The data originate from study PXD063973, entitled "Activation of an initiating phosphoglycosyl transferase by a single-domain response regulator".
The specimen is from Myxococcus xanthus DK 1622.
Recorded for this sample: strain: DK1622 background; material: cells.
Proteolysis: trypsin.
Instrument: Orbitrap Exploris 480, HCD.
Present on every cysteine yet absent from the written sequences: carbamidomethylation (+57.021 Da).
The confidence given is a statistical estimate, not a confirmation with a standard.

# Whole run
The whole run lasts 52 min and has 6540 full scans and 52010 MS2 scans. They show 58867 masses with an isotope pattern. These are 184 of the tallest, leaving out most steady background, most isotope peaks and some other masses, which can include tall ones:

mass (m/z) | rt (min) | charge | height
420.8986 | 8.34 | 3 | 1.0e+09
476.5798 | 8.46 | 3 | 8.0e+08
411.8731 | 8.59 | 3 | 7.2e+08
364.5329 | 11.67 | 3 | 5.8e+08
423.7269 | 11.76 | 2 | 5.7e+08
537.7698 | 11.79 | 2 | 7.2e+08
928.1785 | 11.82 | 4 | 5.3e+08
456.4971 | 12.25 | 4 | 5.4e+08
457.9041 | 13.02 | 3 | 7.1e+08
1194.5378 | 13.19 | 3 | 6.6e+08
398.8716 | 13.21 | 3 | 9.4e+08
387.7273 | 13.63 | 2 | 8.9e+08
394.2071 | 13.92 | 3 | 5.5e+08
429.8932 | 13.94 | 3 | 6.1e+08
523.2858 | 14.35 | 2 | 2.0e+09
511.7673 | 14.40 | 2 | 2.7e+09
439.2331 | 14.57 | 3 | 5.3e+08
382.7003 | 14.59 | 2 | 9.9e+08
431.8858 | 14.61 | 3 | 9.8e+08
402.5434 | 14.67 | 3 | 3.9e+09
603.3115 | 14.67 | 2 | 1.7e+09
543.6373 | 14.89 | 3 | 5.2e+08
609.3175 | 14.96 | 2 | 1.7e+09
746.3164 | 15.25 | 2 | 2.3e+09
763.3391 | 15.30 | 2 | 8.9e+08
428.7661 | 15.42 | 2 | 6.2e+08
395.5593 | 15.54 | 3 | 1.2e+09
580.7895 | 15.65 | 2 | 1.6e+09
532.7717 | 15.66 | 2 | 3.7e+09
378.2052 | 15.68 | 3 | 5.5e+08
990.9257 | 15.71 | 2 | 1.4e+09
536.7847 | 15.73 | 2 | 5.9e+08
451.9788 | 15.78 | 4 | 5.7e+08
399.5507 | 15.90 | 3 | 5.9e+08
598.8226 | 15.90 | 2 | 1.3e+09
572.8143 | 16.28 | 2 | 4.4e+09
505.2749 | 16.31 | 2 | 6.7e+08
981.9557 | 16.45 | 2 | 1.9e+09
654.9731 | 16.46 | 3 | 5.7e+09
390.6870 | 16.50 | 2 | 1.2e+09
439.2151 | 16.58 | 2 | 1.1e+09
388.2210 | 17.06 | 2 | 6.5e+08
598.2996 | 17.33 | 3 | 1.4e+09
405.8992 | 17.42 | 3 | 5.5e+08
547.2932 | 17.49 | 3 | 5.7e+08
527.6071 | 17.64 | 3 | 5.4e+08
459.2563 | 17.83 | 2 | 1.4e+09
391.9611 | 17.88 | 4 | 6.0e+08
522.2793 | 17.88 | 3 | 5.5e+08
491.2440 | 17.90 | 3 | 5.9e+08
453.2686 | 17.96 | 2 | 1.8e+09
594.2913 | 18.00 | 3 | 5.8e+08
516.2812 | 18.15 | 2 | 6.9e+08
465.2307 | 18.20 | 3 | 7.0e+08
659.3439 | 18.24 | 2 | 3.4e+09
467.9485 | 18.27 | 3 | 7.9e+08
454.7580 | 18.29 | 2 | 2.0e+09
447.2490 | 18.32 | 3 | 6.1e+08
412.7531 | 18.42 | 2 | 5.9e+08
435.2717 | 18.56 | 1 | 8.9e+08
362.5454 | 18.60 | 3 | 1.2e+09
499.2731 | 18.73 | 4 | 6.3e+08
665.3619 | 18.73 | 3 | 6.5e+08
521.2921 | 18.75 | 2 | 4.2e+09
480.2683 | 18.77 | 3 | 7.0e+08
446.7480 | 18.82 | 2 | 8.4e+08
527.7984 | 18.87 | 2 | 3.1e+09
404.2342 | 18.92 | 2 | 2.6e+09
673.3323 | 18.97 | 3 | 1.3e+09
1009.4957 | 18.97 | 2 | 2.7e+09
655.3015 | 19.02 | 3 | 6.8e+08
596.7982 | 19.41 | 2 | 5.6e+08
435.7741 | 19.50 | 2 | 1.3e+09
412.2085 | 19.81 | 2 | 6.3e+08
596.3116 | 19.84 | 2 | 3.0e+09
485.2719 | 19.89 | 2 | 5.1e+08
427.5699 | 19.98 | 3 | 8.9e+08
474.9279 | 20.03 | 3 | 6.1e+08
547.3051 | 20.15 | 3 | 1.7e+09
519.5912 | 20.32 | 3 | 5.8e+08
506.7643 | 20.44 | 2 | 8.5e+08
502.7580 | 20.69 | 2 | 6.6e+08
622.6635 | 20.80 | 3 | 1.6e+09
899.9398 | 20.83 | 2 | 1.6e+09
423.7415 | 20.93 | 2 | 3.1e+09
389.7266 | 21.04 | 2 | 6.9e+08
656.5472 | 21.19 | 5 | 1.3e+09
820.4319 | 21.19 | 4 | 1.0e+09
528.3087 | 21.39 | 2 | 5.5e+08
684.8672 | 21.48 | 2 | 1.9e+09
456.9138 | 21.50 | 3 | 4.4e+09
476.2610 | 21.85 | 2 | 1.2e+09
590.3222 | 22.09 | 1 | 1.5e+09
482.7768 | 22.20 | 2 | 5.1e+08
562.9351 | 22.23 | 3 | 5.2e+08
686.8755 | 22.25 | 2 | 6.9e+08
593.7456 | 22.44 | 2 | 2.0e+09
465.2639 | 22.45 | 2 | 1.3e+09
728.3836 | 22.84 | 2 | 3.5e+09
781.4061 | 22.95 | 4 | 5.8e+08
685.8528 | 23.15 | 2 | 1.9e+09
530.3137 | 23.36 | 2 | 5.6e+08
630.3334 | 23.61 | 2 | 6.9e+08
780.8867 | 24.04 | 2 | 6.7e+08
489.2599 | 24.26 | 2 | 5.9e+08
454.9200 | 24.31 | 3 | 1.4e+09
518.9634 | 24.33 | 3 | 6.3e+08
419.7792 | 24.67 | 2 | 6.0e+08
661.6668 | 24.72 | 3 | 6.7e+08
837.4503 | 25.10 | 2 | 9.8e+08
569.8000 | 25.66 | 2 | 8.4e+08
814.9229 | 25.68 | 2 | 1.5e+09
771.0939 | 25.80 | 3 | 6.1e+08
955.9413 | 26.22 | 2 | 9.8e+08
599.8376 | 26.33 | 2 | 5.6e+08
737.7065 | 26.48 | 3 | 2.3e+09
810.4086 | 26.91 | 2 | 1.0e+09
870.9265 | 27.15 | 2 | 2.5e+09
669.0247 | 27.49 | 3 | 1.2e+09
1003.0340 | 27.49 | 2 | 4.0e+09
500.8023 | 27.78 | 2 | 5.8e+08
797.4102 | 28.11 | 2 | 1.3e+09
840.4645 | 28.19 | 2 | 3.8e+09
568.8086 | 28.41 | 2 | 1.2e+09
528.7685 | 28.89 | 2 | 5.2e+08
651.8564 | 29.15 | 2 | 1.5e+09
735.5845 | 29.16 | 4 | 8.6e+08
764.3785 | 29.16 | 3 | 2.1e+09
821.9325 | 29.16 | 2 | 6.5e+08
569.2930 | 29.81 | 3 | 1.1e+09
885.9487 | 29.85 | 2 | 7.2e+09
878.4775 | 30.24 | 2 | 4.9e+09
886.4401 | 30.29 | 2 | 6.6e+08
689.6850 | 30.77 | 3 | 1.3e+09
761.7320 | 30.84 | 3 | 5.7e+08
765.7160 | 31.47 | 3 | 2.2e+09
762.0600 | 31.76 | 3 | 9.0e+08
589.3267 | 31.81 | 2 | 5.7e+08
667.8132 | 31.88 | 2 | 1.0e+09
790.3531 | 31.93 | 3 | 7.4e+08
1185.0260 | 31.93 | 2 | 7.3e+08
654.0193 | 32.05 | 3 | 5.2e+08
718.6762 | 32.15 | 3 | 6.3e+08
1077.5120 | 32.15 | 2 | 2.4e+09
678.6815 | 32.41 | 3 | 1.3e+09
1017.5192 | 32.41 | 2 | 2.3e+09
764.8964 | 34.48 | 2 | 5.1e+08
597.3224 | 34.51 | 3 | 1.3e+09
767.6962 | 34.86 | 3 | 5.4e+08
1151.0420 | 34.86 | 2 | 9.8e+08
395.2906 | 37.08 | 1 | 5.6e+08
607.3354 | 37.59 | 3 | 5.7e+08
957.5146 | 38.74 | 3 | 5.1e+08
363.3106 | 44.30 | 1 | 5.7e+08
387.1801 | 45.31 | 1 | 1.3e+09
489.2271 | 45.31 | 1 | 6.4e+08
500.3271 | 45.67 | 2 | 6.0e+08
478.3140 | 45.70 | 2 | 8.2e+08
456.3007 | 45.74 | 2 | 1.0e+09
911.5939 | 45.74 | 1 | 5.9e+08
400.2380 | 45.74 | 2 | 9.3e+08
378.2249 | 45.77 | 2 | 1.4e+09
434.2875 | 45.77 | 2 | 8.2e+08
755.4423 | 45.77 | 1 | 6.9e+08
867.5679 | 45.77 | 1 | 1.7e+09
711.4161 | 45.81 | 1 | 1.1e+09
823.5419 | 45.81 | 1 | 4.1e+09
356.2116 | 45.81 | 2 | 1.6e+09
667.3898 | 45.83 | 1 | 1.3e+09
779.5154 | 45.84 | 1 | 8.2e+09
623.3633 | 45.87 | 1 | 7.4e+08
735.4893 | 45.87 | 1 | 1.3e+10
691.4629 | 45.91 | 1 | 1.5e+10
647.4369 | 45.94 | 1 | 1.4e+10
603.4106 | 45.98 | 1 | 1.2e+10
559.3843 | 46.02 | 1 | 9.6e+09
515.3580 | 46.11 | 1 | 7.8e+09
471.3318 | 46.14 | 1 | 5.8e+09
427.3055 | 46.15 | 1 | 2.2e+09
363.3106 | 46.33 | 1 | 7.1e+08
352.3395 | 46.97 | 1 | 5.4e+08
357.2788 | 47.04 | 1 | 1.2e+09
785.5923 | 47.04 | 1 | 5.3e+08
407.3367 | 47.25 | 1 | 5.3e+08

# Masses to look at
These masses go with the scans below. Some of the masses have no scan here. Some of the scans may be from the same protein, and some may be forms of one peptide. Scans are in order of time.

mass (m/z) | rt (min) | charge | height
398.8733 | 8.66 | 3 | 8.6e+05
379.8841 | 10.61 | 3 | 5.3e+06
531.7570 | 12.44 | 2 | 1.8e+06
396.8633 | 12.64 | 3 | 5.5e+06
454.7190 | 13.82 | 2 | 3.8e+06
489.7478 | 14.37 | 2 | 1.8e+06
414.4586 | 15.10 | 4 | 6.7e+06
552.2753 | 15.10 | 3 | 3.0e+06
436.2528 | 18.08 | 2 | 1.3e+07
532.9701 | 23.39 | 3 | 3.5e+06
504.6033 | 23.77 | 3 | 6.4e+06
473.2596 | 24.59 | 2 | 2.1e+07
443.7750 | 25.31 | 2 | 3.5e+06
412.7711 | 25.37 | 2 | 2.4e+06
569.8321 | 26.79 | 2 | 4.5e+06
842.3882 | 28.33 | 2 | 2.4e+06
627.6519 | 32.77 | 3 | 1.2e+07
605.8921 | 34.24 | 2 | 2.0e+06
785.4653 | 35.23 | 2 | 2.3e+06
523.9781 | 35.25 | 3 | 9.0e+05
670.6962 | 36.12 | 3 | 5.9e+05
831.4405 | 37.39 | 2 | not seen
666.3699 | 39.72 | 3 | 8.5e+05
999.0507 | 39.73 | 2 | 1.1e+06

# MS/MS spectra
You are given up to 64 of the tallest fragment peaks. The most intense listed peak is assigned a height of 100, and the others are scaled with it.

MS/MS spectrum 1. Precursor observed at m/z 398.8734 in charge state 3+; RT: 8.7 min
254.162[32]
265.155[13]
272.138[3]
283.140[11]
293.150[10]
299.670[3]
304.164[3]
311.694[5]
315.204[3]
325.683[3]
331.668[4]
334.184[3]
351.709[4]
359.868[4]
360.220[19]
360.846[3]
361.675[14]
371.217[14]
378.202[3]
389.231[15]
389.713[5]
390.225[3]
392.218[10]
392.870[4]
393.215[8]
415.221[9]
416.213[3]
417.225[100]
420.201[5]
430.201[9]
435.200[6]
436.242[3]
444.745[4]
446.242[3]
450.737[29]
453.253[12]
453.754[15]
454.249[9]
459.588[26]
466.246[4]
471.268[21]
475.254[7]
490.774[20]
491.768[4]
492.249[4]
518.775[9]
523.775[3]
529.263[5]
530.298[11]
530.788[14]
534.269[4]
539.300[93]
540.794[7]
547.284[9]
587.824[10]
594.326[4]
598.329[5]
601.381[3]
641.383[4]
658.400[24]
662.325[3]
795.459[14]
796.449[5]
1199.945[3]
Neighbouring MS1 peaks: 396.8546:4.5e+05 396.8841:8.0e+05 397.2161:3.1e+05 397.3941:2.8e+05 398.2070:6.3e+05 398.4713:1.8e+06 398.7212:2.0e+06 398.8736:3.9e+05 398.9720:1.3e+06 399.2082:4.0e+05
Rank 1: TGMGEPPPPRR (high, 85%)
From: Serine/threonine protein kinase (MXAN_2586, Q1D968)
What each peak is:
m/z 311.694: y5++
m/z 351.709: y6-NH3++
m/z 360.220: y6++
m/z 392.870: prec-H2O+++
m/z 453.253: y8++
m/z 518.775: y9++
m/z 547.284: y10++

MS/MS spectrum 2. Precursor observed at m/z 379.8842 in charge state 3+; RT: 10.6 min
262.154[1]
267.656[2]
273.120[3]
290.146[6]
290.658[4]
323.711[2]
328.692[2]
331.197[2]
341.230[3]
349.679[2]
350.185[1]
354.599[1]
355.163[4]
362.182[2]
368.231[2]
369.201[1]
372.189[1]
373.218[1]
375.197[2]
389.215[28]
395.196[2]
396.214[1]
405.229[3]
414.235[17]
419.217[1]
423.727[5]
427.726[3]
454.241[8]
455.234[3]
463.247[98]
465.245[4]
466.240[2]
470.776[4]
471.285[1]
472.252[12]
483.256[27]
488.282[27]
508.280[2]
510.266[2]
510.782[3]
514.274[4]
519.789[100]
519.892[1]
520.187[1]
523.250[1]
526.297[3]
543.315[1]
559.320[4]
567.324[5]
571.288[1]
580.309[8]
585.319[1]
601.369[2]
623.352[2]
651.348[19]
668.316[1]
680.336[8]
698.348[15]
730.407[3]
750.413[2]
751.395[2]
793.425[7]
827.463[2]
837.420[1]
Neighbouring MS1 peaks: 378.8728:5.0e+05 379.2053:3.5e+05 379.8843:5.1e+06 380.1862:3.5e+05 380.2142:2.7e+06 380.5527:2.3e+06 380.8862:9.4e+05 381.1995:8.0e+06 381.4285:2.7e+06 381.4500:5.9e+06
Rank 1: VLARPEPEAR (very high, 99%)
From: HEAT repeat domain-containing protein (MXAN_7309, Q1CW01)
What each peak is:
m/z 341.230: LAR internal
m/z 349.679: y6++
m/z 373.218: b7-H2O++
m/z 375.197: y3
m/z 419.217: y7-NH3++
m/z 427.726: y7++
m/z 454.241: y4-H2O
m/z 463.247: y8++
m/z 472.252: y4
m/z 510.782: y9-H2O++
m/z 519.789: y9++
m/z 680.336: y6-H2O
m/z 698.348: y6
m/z 837.420: y7-NH3
Further peaks fit a co-eluting peptide: KPAADPAVVDR [z=3] - y2 290.146, b4 368.231, y3 389.215, b5 483.256, y4 488.282, y5 559.320, b6 580.309, b7 651.348, b8 750.413

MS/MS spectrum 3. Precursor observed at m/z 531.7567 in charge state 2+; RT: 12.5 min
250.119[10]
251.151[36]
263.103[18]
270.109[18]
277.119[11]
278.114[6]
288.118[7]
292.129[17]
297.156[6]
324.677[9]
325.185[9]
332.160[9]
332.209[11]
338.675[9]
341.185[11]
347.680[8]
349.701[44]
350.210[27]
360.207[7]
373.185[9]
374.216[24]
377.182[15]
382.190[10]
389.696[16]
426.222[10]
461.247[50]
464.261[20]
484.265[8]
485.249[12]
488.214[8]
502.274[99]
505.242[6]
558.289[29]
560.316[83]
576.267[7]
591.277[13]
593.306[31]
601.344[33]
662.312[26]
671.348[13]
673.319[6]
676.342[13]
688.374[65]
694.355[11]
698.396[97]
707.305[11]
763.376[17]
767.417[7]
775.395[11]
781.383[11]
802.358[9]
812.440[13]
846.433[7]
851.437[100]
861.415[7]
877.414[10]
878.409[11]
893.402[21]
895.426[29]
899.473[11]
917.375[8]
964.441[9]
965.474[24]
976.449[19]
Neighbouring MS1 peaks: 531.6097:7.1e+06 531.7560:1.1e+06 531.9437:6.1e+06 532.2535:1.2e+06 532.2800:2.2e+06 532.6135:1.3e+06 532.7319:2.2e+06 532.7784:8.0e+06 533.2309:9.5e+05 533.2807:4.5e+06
Rank 1: DTALATEADR (high, 90%)
From: Putative pterin-4-alpha-carbinolamine dehydratase (MXAN_6773, Q1CXI3)
What each peak is:
m/z 270.109: b3-H2O
m/z 288.118: b3
m/z 591.277: y5
m/z 662.312: y6
m/z 775.395: y7
m/z 846.433: y8
Further peaks fit a co-eluting peptide: HLVNETSNPVQAQR [z=3] - b2 251.151, y3 374.216, b4 464.261, y4 502.274, b5 593.306, y5 601.344, b6 694.355, y6 698.396, b7 781.383, y7 812.440, b8 895.426, y8 899.473

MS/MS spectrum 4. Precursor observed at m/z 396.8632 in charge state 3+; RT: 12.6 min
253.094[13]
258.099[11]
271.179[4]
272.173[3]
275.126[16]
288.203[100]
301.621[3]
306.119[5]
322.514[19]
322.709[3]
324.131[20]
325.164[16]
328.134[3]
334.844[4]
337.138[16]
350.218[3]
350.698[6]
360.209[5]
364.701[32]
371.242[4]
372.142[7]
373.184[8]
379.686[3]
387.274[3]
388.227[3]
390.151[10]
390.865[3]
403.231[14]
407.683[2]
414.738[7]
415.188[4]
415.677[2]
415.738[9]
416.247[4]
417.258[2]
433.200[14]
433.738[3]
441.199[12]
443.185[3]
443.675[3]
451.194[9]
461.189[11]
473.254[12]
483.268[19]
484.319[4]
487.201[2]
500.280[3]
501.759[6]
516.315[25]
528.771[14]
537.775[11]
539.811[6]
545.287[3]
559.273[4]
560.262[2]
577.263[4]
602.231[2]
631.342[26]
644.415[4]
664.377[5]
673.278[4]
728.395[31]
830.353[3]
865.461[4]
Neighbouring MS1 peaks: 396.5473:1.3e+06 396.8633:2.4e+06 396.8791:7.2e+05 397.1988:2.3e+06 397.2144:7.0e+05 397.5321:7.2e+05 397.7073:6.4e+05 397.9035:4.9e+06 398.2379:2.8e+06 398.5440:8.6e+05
Rank 1: ADHHPDIDIR (very high, 99%)
From: Putative pterin-4-alpha-carbinolamine dehydratase (MXAN_6773, Q1CXI3)
What each peak is:
m/z 253.094: DH internal
m/z 271.179: y2-NH3
m/z 275.126: HH internal
m/z 288.203: y2
m/z 306.119: b3-H2O
m/z 324.131: b3
m/z 328.134: b6-H2O++
m/z 334.844: y8+++
m/z 337.138: b6++
m/z 364.701: y6++
m/z 373.184: y9+++
m/z 390.151: DHH internal
m/z 403.231: y3
m/z 441.199: PDID internal
m/z 451.194: b8++
m/z 461.189: b4
m/z 501.759: y8++
m/z 516.315: y4
m/z 559.273: y9++
m/z 631.342: y5
m/z 728.395: y6
m/z 865.461: y7

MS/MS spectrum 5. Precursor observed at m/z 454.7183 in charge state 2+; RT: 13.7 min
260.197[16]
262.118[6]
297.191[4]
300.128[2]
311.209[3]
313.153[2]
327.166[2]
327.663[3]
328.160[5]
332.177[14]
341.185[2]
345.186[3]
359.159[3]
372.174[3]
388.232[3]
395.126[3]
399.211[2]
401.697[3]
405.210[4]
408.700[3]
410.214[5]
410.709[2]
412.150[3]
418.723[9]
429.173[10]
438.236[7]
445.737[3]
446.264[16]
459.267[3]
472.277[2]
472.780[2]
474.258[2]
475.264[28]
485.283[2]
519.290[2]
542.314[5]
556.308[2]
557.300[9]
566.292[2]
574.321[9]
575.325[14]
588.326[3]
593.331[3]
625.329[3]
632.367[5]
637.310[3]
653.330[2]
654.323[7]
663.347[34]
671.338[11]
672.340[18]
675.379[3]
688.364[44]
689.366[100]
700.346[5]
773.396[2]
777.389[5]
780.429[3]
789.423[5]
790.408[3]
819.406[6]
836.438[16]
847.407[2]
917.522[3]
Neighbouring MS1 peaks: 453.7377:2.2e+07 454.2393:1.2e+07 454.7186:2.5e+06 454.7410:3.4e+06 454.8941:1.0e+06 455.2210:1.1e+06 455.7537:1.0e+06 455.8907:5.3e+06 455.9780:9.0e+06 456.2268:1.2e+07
Rank 1: MNPQSFGK (high, 90%)
From: Serine/threonine protein kinase (MXAN_2586, Q1D968)
What each peak is:
m/z 332.177: y6++
m/z 438.236: y4
m/z 566.292: y5
m/z 663.347: y6
m/z 777.389: y7

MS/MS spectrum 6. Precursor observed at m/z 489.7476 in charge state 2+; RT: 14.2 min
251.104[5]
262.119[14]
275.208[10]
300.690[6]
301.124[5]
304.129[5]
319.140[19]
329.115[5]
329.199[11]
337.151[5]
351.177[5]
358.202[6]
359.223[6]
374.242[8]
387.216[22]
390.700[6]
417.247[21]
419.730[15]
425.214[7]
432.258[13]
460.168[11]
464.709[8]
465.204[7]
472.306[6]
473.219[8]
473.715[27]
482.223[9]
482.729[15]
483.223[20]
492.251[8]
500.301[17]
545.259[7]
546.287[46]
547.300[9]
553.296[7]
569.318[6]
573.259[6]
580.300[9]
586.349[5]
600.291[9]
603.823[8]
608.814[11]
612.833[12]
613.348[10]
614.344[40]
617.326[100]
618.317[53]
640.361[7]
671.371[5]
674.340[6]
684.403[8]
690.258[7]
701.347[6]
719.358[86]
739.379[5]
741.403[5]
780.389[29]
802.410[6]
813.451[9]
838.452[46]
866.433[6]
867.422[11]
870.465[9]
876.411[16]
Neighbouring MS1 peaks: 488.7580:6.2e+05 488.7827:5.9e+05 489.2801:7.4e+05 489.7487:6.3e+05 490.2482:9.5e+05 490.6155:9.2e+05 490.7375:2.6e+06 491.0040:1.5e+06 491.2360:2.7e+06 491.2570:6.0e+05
Rank 1: FDVAELER (low, 60%)
From: Methyltransferase domain-containing protein (HNV28_04040, A0A7Y4MPM7), if the peptide is right
What each peak is:
m/z 417.247: y3
m/z 546.287: y4
m/z 600.291: y5-NH3
m/z 617.326: y5

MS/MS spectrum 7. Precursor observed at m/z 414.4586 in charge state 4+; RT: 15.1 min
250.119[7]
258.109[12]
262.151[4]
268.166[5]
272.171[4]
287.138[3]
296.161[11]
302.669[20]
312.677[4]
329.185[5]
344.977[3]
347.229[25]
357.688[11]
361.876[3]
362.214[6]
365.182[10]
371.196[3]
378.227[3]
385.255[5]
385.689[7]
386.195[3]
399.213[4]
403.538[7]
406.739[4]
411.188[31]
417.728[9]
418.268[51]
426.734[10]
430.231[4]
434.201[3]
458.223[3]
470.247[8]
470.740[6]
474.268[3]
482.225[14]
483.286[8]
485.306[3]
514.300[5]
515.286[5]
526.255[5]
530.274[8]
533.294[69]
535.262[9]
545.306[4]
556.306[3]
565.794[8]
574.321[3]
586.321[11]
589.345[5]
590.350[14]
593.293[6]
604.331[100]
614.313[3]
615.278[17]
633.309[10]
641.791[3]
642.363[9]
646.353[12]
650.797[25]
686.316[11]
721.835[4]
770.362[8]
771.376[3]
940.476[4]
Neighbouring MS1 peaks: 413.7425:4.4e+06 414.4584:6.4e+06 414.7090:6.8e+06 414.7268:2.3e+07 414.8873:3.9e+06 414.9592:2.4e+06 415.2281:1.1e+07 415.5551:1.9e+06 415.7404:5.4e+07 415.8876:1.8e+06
Rank 1: IVAAACEGLHYAHSR (very high, 99%)
From: Serine/threonine protein kinase (MXAN_2586, Q1D968)
What each peak is:
m/z 262.151: y2
m/z 385.689: y6++
m/z 399.213: y3
m/z 434.201: y11+++
m/z 470.247: y4
m/z 470.740: y8++
m/z 526.255: y9-H2O++
m/z 535.262: y9++
m/z 593.293: b11++
m/z 615.278: y10++
m/z 633.309: y5
m/z 641.791: y11-H2O++
m/z 650.797: y11++
m/z 686.316: y12++
m/z 721.835: y13++
m/z 771.376: y14++
m/z 940.476: y8

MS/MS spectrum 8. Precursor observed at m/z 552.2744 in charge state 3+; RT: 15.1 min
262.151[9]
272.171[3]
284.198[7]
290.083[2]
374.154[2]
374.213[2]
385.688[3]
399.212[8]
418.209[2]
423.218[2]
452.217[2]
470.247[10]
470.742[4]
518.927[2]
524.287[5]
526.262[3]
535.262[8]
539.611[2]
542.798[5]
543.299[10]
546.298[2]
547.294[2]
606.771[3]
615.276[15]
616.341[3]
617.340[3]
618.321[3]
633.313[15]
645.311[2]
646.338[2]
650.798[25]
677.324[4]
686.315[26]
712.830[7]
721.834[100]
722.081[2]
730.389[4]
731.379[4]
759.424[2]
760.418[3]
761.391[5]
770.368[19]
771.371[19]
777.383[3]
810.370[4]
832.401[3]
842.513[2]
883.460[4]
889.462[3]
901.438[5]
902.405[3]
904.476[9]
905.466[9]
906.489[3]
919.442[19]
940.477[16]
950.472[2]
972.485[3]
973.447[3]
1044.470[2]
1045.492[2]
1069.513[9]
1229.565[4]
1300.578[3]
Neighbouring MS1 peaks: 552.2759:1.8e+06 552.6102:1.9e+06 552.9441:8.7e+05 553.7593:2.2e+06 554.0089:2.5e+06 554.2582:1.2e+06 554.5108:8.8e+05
The same neutral mass as scan 7, at another charge and at about the same time. The peaks in common include that scan's y8, y8++, y9++, y10++, y11++, y12++, y13++ and y14++.
Rank 1: IVAAACEGLHYAHSR (very high, 99%)
From: Serine/threonine protein kinase (MXAN_2586, Q1D968)
What each peak is:
m/z 262.151: y2
m/z 284.198: b3
m/z 290.083: CE internal
m/z 385.688: y6++
m/z 399.212: y3
m/z 470.247: y4
m/z 470.742: y8++
m/z 526.262: y9-H2O++
m/z 535.262: y9++
m/z 606.771: y10-NH3++
m/z 615.276: y10++
m/z 633.313: y5
m/z 650.798: y11++
m/z 686.315: y12++
m/z 712.830: y13-H2O++
m/z 721.834: y13++
m/z 770.368: y6
m/z 771.371: y14++
m/z 883.460: y7
m/z 940.477: y8
m/z 1069.513: y9
m/z 1300.578: y11

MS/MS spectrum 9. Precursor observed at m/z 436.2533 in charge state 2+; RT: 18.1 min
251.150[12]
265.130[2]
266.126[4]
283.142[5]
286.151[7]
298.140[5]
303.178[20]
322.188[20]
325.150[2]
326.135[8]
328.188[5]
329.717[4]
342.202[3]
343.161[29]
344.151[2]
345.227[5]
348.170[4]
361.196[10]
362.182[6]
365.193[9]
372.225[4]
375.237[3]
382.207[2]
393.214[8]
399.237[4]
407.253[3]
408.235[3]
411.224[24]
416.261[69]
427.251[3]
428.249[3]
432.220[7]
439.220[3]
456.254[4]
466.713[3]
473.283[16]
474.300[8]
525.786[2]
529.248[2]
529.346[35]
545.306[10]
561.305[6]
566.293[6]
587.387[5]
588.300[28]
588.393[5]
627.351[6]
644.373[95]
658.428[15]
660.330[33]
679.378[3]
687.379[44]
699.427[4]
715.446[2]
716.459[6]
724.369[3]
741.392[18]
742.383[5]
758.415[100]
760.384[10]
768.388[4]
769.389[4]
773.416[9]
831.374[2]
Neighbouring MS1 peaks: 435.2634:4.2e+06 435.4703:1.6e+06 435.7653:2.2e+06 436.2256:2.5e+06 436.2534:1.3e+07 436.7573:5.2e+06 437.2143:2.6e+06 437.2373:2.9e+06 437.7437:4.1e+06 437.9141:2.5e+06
Rank 1: LNDILQR (very high, 99%)
From: GTP pyrophosphokinase (relA, Q1D7G8)
What each peak is:
m/z 286.151: y2-NH3
m/z 303.178: y2
m/z 325.150: b3-H2O
m/z 326.135: b3-NH3
m/z 342.202: DIL internal
m/z 343.161: b3
m/z 399.237: y3-NH3
m/z 416.261: y3
m/z 427.251: prec-H2O++
m/z 439.220: b4-NH3
m/z 529.346: y4
m/z 627.351: y5-NH3
m/z 644.373: y5
m/z 679.378: b6-H2O
m/z 741.392: y6-NH3
m/z 758.415: y6
Further peaks fit a co-eluting peptide: GPQIVLSR [z=2] - b3 283.142, y3 375.237, y4 474.300, y5 587.387, y6 715.446

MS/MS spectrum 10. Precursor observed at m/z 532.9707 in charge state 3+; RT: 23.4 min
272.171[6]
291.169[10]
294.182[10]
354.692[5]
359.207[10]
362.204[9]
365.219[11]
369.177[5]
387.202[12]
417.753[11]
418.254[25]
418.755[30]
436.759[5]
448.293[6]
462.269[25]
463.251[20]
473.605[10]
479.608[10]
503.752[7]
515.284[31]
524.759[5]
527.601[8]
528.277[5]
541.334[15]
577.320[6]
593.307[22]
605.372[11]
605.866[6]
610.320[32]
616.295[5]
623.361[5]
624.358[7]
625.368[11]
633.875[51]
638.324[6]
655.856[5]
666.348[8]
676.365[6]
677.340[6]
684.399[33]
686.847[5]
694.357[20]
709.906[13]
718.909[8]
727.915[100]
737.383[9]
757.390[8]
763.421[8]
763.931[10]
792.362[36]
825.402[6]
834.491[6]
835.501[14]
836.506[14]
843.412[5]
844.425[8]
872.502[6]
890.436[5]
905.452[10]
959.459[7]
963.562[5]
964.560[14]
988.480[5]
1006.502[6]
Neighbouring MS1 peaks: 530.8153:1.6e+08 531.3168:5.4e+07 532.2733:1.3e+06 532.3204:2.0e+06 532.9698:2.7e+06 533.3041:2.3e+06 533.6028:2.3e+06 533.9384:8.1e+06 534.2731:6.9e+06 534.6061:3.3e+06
Rank 1: AASTGQWVARPLAIR (very high, 99%)
From: Serine/threonine protein kinase (MXAN_2586, Q1D968)
What each peak is:
m/z 448.293: y8++
m/z 541.334: y9++
m/z 625.368: y11-NH3++
m/z 633.875: y11++
m/z 684.399: y12++
m/z 718.909: y13-H2O++
m/z 727.915: y13++
Further peaks fit a co-eluting peptide: VQKGDIDSFFTASGK [z=3] - y3 291.169, y4 362.204, y5 463.251, b5 528.277, y6 610.320, y7 757.390, y8 844.425

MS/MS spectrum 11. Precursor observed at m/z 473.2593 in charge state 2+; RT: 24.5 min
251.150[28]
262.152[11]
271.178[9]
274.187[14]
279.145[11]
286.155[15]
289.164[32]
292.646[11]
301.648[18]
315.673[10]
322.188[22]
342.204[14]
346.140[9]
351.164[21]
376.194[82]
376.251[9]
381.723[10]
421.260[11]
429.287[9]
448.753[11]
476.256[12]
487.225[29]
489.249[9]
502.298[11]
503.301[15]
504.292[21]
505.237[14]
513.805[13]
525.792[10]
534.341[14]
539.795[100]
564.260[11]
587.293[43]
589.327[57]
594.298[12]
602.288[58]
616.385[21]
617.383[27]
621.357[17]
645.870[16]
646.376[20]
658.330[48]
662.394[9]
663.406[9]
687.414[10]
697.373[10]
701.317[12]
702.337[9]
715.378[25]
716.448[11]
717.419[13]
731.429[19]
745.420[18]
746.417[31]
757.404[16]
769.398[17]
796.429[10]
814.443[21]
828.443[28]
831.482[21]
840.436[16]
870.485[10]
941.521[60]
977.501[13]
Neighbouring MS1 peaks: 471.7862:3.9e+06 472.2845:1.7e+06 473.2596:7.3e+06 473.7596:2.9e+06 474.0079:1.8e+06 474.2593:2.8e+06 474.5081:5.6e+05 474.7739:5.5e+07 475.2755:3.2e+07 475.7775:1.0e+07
Rank 1: not identified
A peptide near this m/z would explain some peaks: AFRPDAVAIHVLPESGGR [z=4] - y3 289.164, y4 376.194, y5 505.237, b5 587.293, y6 602.288, b6 658.330, y7 715.378, b7 757.404, y8 814.443, b9 941.521

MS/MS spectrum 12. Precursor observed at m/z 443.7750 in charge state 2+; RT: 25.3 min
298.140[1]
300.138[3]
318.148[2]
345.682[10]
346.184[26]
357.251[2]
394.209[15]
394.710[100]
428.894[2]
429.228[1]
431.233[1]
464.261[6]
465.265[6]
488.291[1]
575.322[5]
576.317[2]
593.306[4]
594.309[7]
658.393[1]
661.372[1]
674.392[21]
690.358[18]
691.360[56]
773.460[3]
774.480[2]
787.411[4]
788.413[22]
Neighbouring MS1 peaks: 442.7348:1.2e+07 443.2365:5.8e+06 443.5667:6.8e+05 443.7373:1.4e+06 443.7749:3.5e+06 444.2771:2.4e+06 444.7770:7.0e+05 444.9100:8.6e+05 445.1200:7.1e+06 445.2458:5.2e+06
Rank 1: LVVSMLPK (high, 90%)
From: HEAT repeat domain-containing protein (MXAN_7309, Q1CW01)
What each peak is:
m/z 357.251: y3
m/z 488.291: y4
m/z 575.322: y5
m/z 674.392: y6
m/z 773.460: y7

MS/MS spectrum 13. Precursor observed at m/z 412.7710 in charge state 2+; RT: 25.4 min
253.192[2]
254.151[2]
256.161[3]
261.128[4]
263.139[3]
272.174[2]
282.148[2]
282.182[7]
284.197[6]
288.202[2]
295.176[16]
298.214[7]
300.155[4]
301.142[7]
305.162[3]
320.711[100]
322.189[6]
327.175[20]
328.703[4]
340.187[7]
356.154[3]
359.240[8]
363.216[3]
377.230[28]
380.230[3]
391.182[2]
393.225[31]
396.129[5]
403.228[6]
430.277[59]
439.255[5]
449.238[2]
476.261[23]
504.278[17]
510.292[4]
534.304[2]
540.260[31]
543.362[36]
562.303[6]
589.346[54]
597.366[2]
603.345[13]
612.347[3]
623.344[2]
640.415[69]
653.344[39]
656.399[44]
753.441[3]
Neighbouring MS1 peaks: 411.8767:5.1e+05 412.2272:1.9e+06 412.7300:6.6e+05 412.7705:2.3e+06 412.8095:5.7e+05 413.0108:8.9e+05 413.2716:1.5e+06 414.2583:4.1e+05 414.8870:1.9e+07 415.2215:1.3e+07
Rank 1: ALPLALAR (low, 60%)
From: HEAT repeat domain-containing protein (MXAN_7309, Q1CW01), if the peptide is right
What each peak is:
m/z 282.182: b3
m/z 298.214: LAL internal
m/z 320.711: y6++
m/z 359.240: y3
m/z 430.277: y4
m/z 543.362: y5
m/z 640.415: y6

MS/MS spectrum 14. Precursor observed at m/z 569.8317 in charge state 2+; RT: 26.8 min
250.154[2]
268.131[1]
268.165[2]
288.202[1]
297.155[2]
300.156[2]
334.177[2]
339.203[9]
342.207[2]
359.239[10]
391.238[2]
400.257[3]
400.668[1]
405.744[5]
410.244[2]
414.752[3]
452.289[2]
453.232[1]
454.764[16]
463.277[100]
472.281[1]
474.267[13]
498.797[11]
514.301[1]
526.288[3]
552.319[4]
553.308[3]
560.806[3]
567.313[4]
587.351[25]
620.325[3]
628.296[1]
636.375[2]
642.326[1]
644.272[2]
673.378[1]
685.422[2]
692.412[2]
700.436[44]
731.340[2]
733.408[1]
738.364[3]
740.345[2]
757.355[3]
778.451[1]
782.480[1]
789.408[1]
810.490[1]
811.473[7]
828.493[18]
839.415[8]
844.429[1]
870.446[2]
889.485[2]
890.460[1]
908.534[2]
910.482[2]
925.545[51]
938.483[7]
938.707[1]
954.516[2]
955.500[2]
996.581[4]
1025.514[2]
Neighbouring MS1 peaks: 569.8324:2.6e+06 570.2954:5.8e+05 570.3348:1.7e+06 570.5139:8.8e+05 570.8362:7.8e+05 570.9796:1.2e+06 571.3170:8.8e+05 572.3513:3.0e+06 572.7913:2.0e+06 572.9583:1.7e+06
Rank 1: AAAPQLLDIAR (very high, 99%)
From: HEAT repeat domain-containing protein (MXAN_7309, Q1CW01)
What each peak is:
m/z 297.155: APQ internal
m/z 300.156: DIA internal
m/z 339.203: PQL internal
m/z 359.239: y3
m/z 405.744: y7-H2O++
m/z 414.752: y7++
m/z 452.289: PQLL internal
m/z 454.764: y8-NH3++
m/z 463.277: y8++
m/z 474.267: y4
m/z 498.797: y9++
m/z 552.319: b6
m/z 567.313: PQLLD internal
m/z 587.351: y5
m/z 700.436: y6
m/z 810.490: y7-H2O
m/z 811.473: y7-NH3
m/z 828.493: y7
m/z 925.545: y8
m/z 996.581: y9

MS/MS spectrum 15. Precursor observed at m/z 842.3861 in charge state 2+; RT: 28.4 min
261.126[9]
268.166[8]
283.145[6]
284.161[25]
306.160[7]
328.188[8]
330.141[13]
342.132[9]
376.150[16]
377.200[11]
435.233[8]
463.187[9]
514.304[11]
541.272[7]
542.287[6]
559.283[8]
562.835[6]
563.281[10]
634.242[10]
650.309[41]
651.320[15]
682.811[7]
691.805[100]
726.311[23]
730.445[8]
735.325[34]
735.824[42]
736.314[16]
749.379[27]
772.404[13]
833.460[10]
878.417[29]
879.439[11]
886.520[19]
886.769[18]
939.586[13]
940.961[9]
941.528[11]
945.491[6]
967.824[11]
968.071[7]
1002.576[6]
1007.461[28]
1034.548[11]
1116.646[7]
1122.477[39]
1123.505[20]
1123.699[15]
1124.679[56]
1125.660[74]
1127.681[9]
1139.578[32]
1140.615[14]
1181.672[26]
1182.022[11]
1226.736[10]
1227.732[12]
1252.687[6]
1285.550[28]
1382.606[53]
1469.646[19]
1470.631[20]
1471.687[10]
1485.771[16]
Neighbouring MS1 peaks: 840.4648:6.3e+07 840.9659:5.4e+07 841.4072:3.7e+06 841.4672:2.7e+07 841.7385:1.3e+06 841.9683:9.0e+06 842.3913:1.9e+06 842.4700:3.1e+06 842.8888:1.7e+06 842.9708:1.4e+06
Rank 1: LTSPYDEEVSWAMR (very high, 99%)
From: HEAT repeat domain-containing protein (MXAN_7309, Q1CW01)
What each peak is:
m/z 261.126: PY internal
m/z 284.161: b3-H2O
m/z 306.160: y2
m/z 376.150: PYD internal
m/z 377.200: y3
m/z 563.281: y4
m/z 650.309: y5
m/z 682.811: y11-H2O++
m/z 691.805: y11++
m/z 726.311: y12-H2O++
m/z 735.325: y12++
m/z 735.824: y12++ iso1
m/z 749.379: y6
m/z 878.417: y7
m/z 1007.461: y8
m/z 1122.477: y9
m/z 1285.550: y10
m/z 1382.606: y11
m/z 1469.646: y12

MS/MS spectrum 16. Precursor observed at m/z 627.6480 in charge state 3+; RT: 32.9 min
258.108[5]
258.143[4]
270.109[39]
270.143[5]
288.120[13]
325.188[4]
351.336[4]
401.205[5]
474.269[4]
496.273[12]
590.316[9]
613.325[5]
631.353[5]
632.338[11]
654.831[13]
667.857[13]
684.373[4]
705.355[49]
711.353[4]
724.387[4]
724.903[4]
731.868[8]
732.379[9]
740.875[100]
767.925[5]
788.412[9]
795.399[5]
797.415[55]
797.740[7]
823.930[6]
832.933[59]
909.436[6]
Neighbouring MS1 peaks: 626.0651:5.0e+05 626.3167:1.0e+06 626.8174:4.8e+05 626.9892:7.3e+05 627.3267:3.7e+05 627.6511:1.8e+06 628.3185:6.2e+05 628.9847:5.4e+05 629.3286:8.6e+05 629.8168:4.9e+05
Rank 1: DTALATEADRLFTEATR (high, 90%)
From: Putative pterin-4-alpha-carbinolamine dehydratase (MXAN_6773, Q1CXI3)
What each peak is:
m/z 270.109: b3-H2O
m/z 288.120: b3
m/z 401.205: b4
m/z 590.316: y10++
m/z 654.831: y11++
m/z 705.355: y12++
m/z 731.868: y13-H2O++
m/z 740.875: y13++
m/z 788.412: y14-H2O++
m/z 797.415: y14++
m/z 823.930: y15-H2O++
m/z 832.933: y15++

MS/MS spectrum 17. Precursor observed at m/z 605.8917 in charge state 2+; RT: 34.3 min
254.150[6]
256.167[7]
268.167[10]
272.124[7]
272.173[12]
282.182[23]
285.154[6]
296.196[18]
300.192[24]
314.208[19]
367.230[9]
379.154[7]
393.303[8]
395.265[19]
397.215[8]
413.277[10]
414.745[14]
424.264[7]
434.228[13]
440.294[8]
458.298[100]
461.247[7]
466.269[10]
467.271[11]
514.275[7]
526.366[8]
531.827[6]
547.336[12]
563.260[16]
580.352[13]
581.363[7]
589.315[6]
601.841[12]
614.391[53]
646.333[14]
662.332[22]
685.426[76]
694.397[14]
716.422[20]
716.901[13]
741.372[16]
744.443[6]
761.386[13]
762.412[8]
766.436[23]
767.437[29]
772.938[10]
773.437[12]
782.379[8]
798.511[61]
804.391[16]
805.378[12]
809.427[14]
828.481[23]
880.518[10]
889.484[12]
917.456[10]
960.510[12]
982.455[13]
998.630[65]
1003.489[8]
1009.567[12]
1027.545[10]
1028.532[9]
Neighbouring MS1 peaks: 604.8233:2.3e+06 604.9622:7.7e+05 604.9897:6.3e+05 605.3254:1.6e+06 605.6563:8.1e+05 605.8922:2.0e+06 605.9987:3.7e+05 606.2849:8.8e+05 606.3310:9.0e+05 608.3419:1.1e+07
Rank 1: VLSLLAGVPLTK (very high, 99%)
From: HEAT repeat domain-containing protein (MXAN_7309, Q1CW01)
What each peak is:
m/z 254.150: GVP internal
m/z 282.182: b3-H2O
m/z 296.196: LSL-H2O internal
m/z 300.192: b3
m/z 314.208: LSL internal
m/z 395.265: b4-H2O
m/z 413.277: b4
m/z 440.294: y4-H2O
m/z 458.298: y4
m/z 526.366: b5
m/z 614.391: y6
m/z 685.426: y7
m/z 798.511: y8
m/z 998.630: y10

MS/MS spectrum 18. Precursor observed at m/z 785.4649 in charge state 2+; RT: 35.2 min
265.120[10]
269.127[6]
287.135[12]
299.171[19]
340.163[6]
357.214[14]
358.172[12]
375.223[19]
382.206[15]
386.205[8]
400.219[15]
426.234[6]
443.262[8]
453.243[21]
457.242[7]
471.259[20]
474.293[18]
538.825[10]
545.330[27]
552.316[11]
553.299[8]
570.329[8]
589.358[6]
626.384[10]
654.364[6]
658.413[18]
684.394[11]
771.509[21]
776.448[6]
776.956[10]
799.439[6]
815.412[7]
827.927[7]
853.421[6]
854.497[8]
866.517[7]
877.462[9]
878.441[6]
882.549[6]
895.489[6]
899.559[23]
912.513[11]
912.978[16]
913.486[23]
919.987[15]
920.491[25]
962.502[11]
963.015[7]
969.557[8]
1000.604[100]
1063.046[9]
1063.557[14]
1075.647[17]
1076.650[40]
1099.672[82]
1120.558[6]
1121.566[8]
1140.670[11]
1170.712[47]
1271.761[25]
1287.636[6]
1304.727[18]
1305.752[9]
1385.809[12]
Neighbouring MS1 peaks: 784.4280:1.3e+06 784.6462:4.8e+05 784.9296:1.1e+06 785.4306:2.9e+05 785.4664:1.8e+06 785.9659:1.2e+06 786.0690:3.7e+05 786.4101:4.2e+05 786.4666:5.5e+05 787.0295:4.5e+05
Rank 1: ALNTAVTQLLAVEVK (very high, 99%)
From: HEAT repeat domain-containing protein (MXAN_7309, Q1CW01)
What each peak is:
m/z 269.127: NTA-H2O internal
m/z 287.135: NTA internal
m/z 299.171: b3
m/z 357.214: y3-H2O
m/z 375.223: y3
m/z 382.206: b4-H2O
m/z 386.205: NTAV internal
m/z 400.219: b4
m/z 443.262: a5
m/z 453.243: b5-H2O
m/z 471.259: b5
m/z 474.293: y4
m/z 545.330: y5
m/z 552.316: b6-H2O
m/z 553.299: b6-NH3
m/z 570.329: b6
m/z 658.413: y6
m/z 684.394: y13-H2O++
m/z 771.509: y7
m/z 776.448: prec-H2O++
m/z 776.956: prec-NH3++
m/z 799.439: b8
m/z 895.489: b9-NH3
m/z 899.559: y8
m/z 912.513: b9
m/z 1000.604: y9
m/z 1099.672: y10
m/z 1170.712: y11
m/z 1271.761: y12
m/z 1385.809: y13

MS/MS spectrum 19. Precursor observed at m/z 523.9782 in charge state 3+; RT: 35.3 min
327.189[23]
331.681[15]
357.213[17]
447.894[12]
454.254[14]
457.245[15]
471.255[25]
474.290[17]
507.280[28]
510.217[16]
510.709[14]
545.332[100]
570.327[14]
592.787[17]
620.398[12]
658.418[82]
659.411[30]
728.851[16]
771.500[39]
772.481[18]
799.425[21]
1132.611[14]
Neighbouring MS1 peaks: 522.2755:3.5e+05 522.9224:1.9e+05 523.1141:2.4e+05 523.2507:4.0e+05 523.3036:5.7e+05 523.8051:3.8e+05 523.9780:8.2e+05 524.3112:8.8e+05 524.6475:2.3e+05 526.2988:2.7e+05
The same neutral mass as scan 18, at another charge and at about the same time. Shared peaks include that scan's b5, b6, b8, y4, y5, y6 and y7.
Rank 1: ALNTAVTQLLAVEVK (high, 90%)
From: HEAT repeat domain-containing protein (MXAN_7309, Q1CW01)
What each peak is:
m/z 357.213: y3-H2O
m/z 471.255: b5
m/z 474.290: y4
m/z 545.332: y5
m/z 570.327: b6
m/z 658.418: y6
m/z 771.500: y7
m/z 799.425: b8

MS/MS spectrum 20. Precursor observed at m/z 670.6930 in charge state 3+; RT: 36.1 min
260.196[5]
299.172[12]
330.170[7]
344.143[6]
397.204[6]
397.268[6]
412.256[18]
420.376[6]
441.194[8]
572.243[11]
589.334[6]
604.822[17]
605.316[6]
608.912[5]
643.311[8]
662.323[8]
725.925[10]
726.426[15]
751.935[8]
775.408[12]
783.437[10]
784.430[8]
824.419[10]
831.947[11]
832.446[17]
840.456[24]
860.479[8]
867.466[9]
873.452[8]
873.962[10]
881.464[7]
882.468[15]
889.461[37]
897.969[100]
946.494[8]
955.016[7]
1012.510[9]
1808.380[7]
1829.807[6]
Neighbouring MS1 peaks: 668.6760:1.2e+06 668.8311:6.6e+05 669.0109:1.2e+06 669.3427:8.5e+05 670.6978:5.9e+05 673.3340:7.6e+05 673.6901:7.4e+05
Rank 1: no reliable match

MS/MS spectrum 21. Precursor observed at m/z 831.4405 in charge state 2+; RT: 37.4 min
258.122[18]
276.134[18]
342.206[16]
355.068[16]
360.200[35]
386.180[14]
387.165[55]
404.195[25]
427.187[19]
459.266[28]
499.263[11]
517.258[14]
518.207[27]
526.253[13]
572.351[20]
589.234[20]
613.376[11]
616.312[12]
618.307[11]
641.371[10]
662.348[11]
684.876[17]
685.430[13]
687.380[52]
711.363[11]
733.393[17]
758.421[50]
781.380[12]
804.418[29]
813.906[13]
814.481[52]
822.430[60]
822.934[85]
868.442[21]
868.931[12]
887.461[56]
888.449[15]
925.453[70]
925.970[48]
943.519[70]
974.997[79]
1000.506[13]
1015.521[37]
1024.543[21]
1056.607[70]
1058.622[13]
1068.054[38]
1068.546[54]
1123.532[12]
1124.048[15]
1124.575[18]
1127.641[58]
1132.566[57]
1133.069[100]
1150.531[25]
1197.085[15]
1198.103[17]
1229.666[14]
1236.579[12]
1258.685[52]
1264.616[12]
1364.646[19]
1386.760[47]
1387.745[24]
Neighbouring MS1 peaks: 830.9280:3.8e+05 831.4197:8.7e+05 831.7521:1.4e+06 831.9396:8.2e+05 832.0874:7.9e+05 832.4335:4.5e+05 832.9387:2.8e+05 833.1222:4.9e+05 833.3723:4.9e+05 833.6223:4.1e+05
Rank 1: QFQMALEEILVGQR (very high, 99%)
From: Serine/threonine protein kinase (MXAN_2586, Q1D968)
What each peak is:
m/z 258.122: b2-H2O
m/z 276.134: b2
m/z 360.200: y3
m/z 386.180: b3-H2O
m/z 387.165: b3-NH3
m/z 404.195: b3
m/z 459.266: y4
m/z 518.207: b4-NH3
m/z 572.351: y5
m/z 684.876: y12-H2O++
m/z 685.430: y6
m/z 814.481: y7
m/z 822.430: prec-H2O++
m/z 822.934: prec-NH3++
m/z 943.519: y8
m/z 1056.607: y9
m/z 1127.641: y10
m/z 1258.685: y11
m/z 1386.760: y12

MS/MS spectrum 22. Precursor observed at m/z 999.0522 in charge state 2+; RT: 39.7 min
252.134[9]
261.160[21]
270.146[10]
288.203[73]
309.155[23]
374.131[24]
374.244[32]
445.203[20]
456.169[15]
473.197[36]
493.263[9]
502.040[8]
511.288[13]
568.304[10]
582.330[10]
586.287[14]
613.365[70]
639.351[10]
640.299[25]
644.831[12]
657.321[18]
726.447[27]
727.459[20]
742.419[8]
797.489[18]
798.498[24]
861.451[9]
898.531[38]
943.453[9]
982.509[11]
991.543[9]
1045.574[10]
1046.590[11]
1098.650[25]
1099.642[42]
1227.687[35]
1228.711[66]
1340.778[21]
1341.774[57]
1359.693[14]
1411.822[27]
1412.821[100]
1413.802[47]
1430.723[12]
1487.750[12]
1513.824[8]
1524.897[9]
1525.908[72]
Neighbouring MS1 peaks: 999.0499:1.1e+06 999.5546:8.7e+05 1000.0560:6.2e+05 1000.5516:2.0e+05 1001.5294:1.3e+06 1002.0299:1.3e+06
Rank 1: NSDGVIALETVTALPIDLR (very high, 99%)
From: HEAT repeat domain-containing protein (MXAN_7309, Q1CW01)
What each peak is:
m/z 288.203: y2
m/z 374.131: b4
m/z 445.203: a5
m/z 456.169: b5-NH3
m/z 473.197: b5
m/z 586.287: b6
m/z 613.365: y5
m/z 640.299: b7-NH3
m/z 657.321: b7
m/z 726.447: y6
m/z 797.489: y7
m/z 898.531: y8
m/z 1098.650: y10
m/z 1227.687: y11
m/z 1340.778: y12
m/z 1411.822: y13
m/z 1524.897: y14

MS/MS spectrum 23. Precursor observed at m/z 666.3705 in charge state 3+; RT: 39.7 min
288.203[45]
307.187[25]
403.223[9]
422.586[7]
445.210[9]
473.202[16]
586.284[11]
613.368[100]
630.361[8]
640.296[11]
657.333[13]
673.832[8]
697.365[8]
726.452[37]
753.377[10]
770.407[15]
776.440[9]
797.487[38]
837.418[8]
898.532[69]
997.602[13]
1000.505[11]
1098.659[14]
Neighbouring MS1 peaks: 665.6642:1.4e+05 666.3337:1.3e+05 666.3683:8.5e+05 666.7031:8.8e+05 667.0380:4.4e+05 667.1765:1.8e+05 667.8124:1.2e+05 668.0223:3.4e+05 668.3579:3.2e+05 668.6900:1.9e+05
Same neutral mass as scan 22, in a different charge state and at about the same time. The peaks in common include scan 22's b6, b7, y2, y5, y6, y7, y8 and y10.
Rank 1: NSDGVIALETVTALPIDLR (very high, 99%)
From: HEAT repeat domain-containing protein (MXAN_7309, Q1CW01)
What each peak is:
m/z 288.203: y2
m/z 307.187: y5++
m/z 403.223: y3
m/z 473.202: b5
m/z 586.284: b6
m/z 613.368: y5
m/z 640.296: b7-NH3
m/z 657.333: b7
m/z 726.452: y6
m/z 753.377: b8-NH3
m/z 770.407: b8
m/z 797.487: y7
m/z 898.532: y8
m/z 997.602: y9
m/z 1000.505: b10
m/z 1098.659: y10

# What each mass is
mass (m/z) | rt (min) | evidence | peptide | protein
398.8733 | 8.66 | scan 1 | TGMGEPPPPRR | Serine/threonine protein kinase (Q1D968)
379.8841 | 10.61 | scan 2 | VLARPEPEAR | HEAT repeat domain-containing protein (Q1CW01)
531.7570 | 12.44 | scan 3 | DTALATEADR | Putative pterin-4-alpha-carbinolamine dehydratase (Q1CXI3)
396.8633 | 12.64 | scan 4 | ADHHPDIDIR | Putative pterin-4-alpha-carbinolamine dehydratase (Q1CXI3)
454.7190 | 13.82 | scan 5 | MNPQSFGK | Serine/threonine protein kinase (Q1D968)
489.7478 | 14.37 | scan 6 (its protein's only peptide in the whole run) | FDVAELER (uncertain) | Methyltransferase domain-containing protein (A0A7Y4MPM7), if the peptide is right (rests on one peptide)
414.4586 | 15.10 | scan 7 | IVAAACEGLHYAHSR | Serine/threonine protein kinase (Q1D968)
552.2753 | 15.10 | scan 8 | IVAAACEGLHYAHSR | Serine/threonine protein kinase (Q1D968)
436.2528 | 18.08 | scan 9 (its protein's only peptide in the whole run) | LNDILQR | relA (rests on one peptide)
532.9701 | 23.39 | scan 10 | AASTGQWVARPLAIR | Serine/threonine protein kinase (Q1D968)
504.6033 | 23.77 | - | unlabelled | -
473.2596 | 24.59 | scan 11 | unlabelled | -
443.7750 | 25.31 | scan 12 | LVVSMLPK | HEAT repeat domain-containing protein (Q1CW01)
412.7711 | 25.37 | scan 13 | ALPLALAR (uncertain) | HEAT repeat domain-containing protein (Q1CW01), if the peptide is right
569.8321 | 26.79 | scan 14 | AAAPQLLDIAR | HEAT repeat domain-containing protein (Q1CW01)
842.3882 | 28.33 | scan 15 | LTSPYDEEVSWAMR | HEAT repeat domain-containing protein (Q1CW01)
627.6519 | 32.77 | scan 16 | DTALATEADRLFTEATR | Putative pterin-4-alpha-carbinolamine dehydratase (Q1CXI3)
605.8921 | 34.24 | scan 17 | VLSLLAGVPLTK | HEAT repeat domain-containing protein (Q1CW01)
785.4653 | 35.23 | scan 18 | ALNTAVTQLLAVEVK | HEAT repeat domain-containing protein (Q1CW01)
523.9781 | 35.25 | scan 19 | ALNTAVTQLLAVEVK | HEAT repeat domain-containing protein (Q1CW01)
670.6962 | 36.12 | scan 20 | unlabelled | -
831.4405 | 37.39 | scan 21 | QFQMALEEILVGQR | Serine/threonine protein kinase (Q1D968)
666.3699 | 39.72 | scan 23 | NSDGVIALETVTALPIDLR | HEAT repeat domain-containing protein (Q1CW01)
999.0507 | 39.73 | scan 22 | NSDGVIALETVTALPIDLR | HEAT repeat domain-containing protein (Q1CW01)

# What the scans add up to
- Scans 1, 5, 7, 8, 10 and 21: 5 peptides of Serine/threonine protein kinase (MXAN_2586, Q1D968). These scans cover residues 1-8, 104-133, 274-287 and 436-446 of its 762 residues.
- Scans 2, 12, 14, 15, 17, 18, 19, 22 and 23: 7 peptides of HEAT repeat domain-containing protein (MXAN_7309, Q1CW01). These scans cover residues 372-390, 567-577, 871-882, 976-985, 1012-1025, 1052-1066 and 1128-1135 of its 1214 residues. Scan 13 may belong here too.
- Scans 3, 4 and 16: 3 peptides of Putative pterin-4-alpha-carbinolamine dehydratase (MXAN_6773, Q1CXI3). These scans cover residues 56-65 and 85-101 of its 103 residues.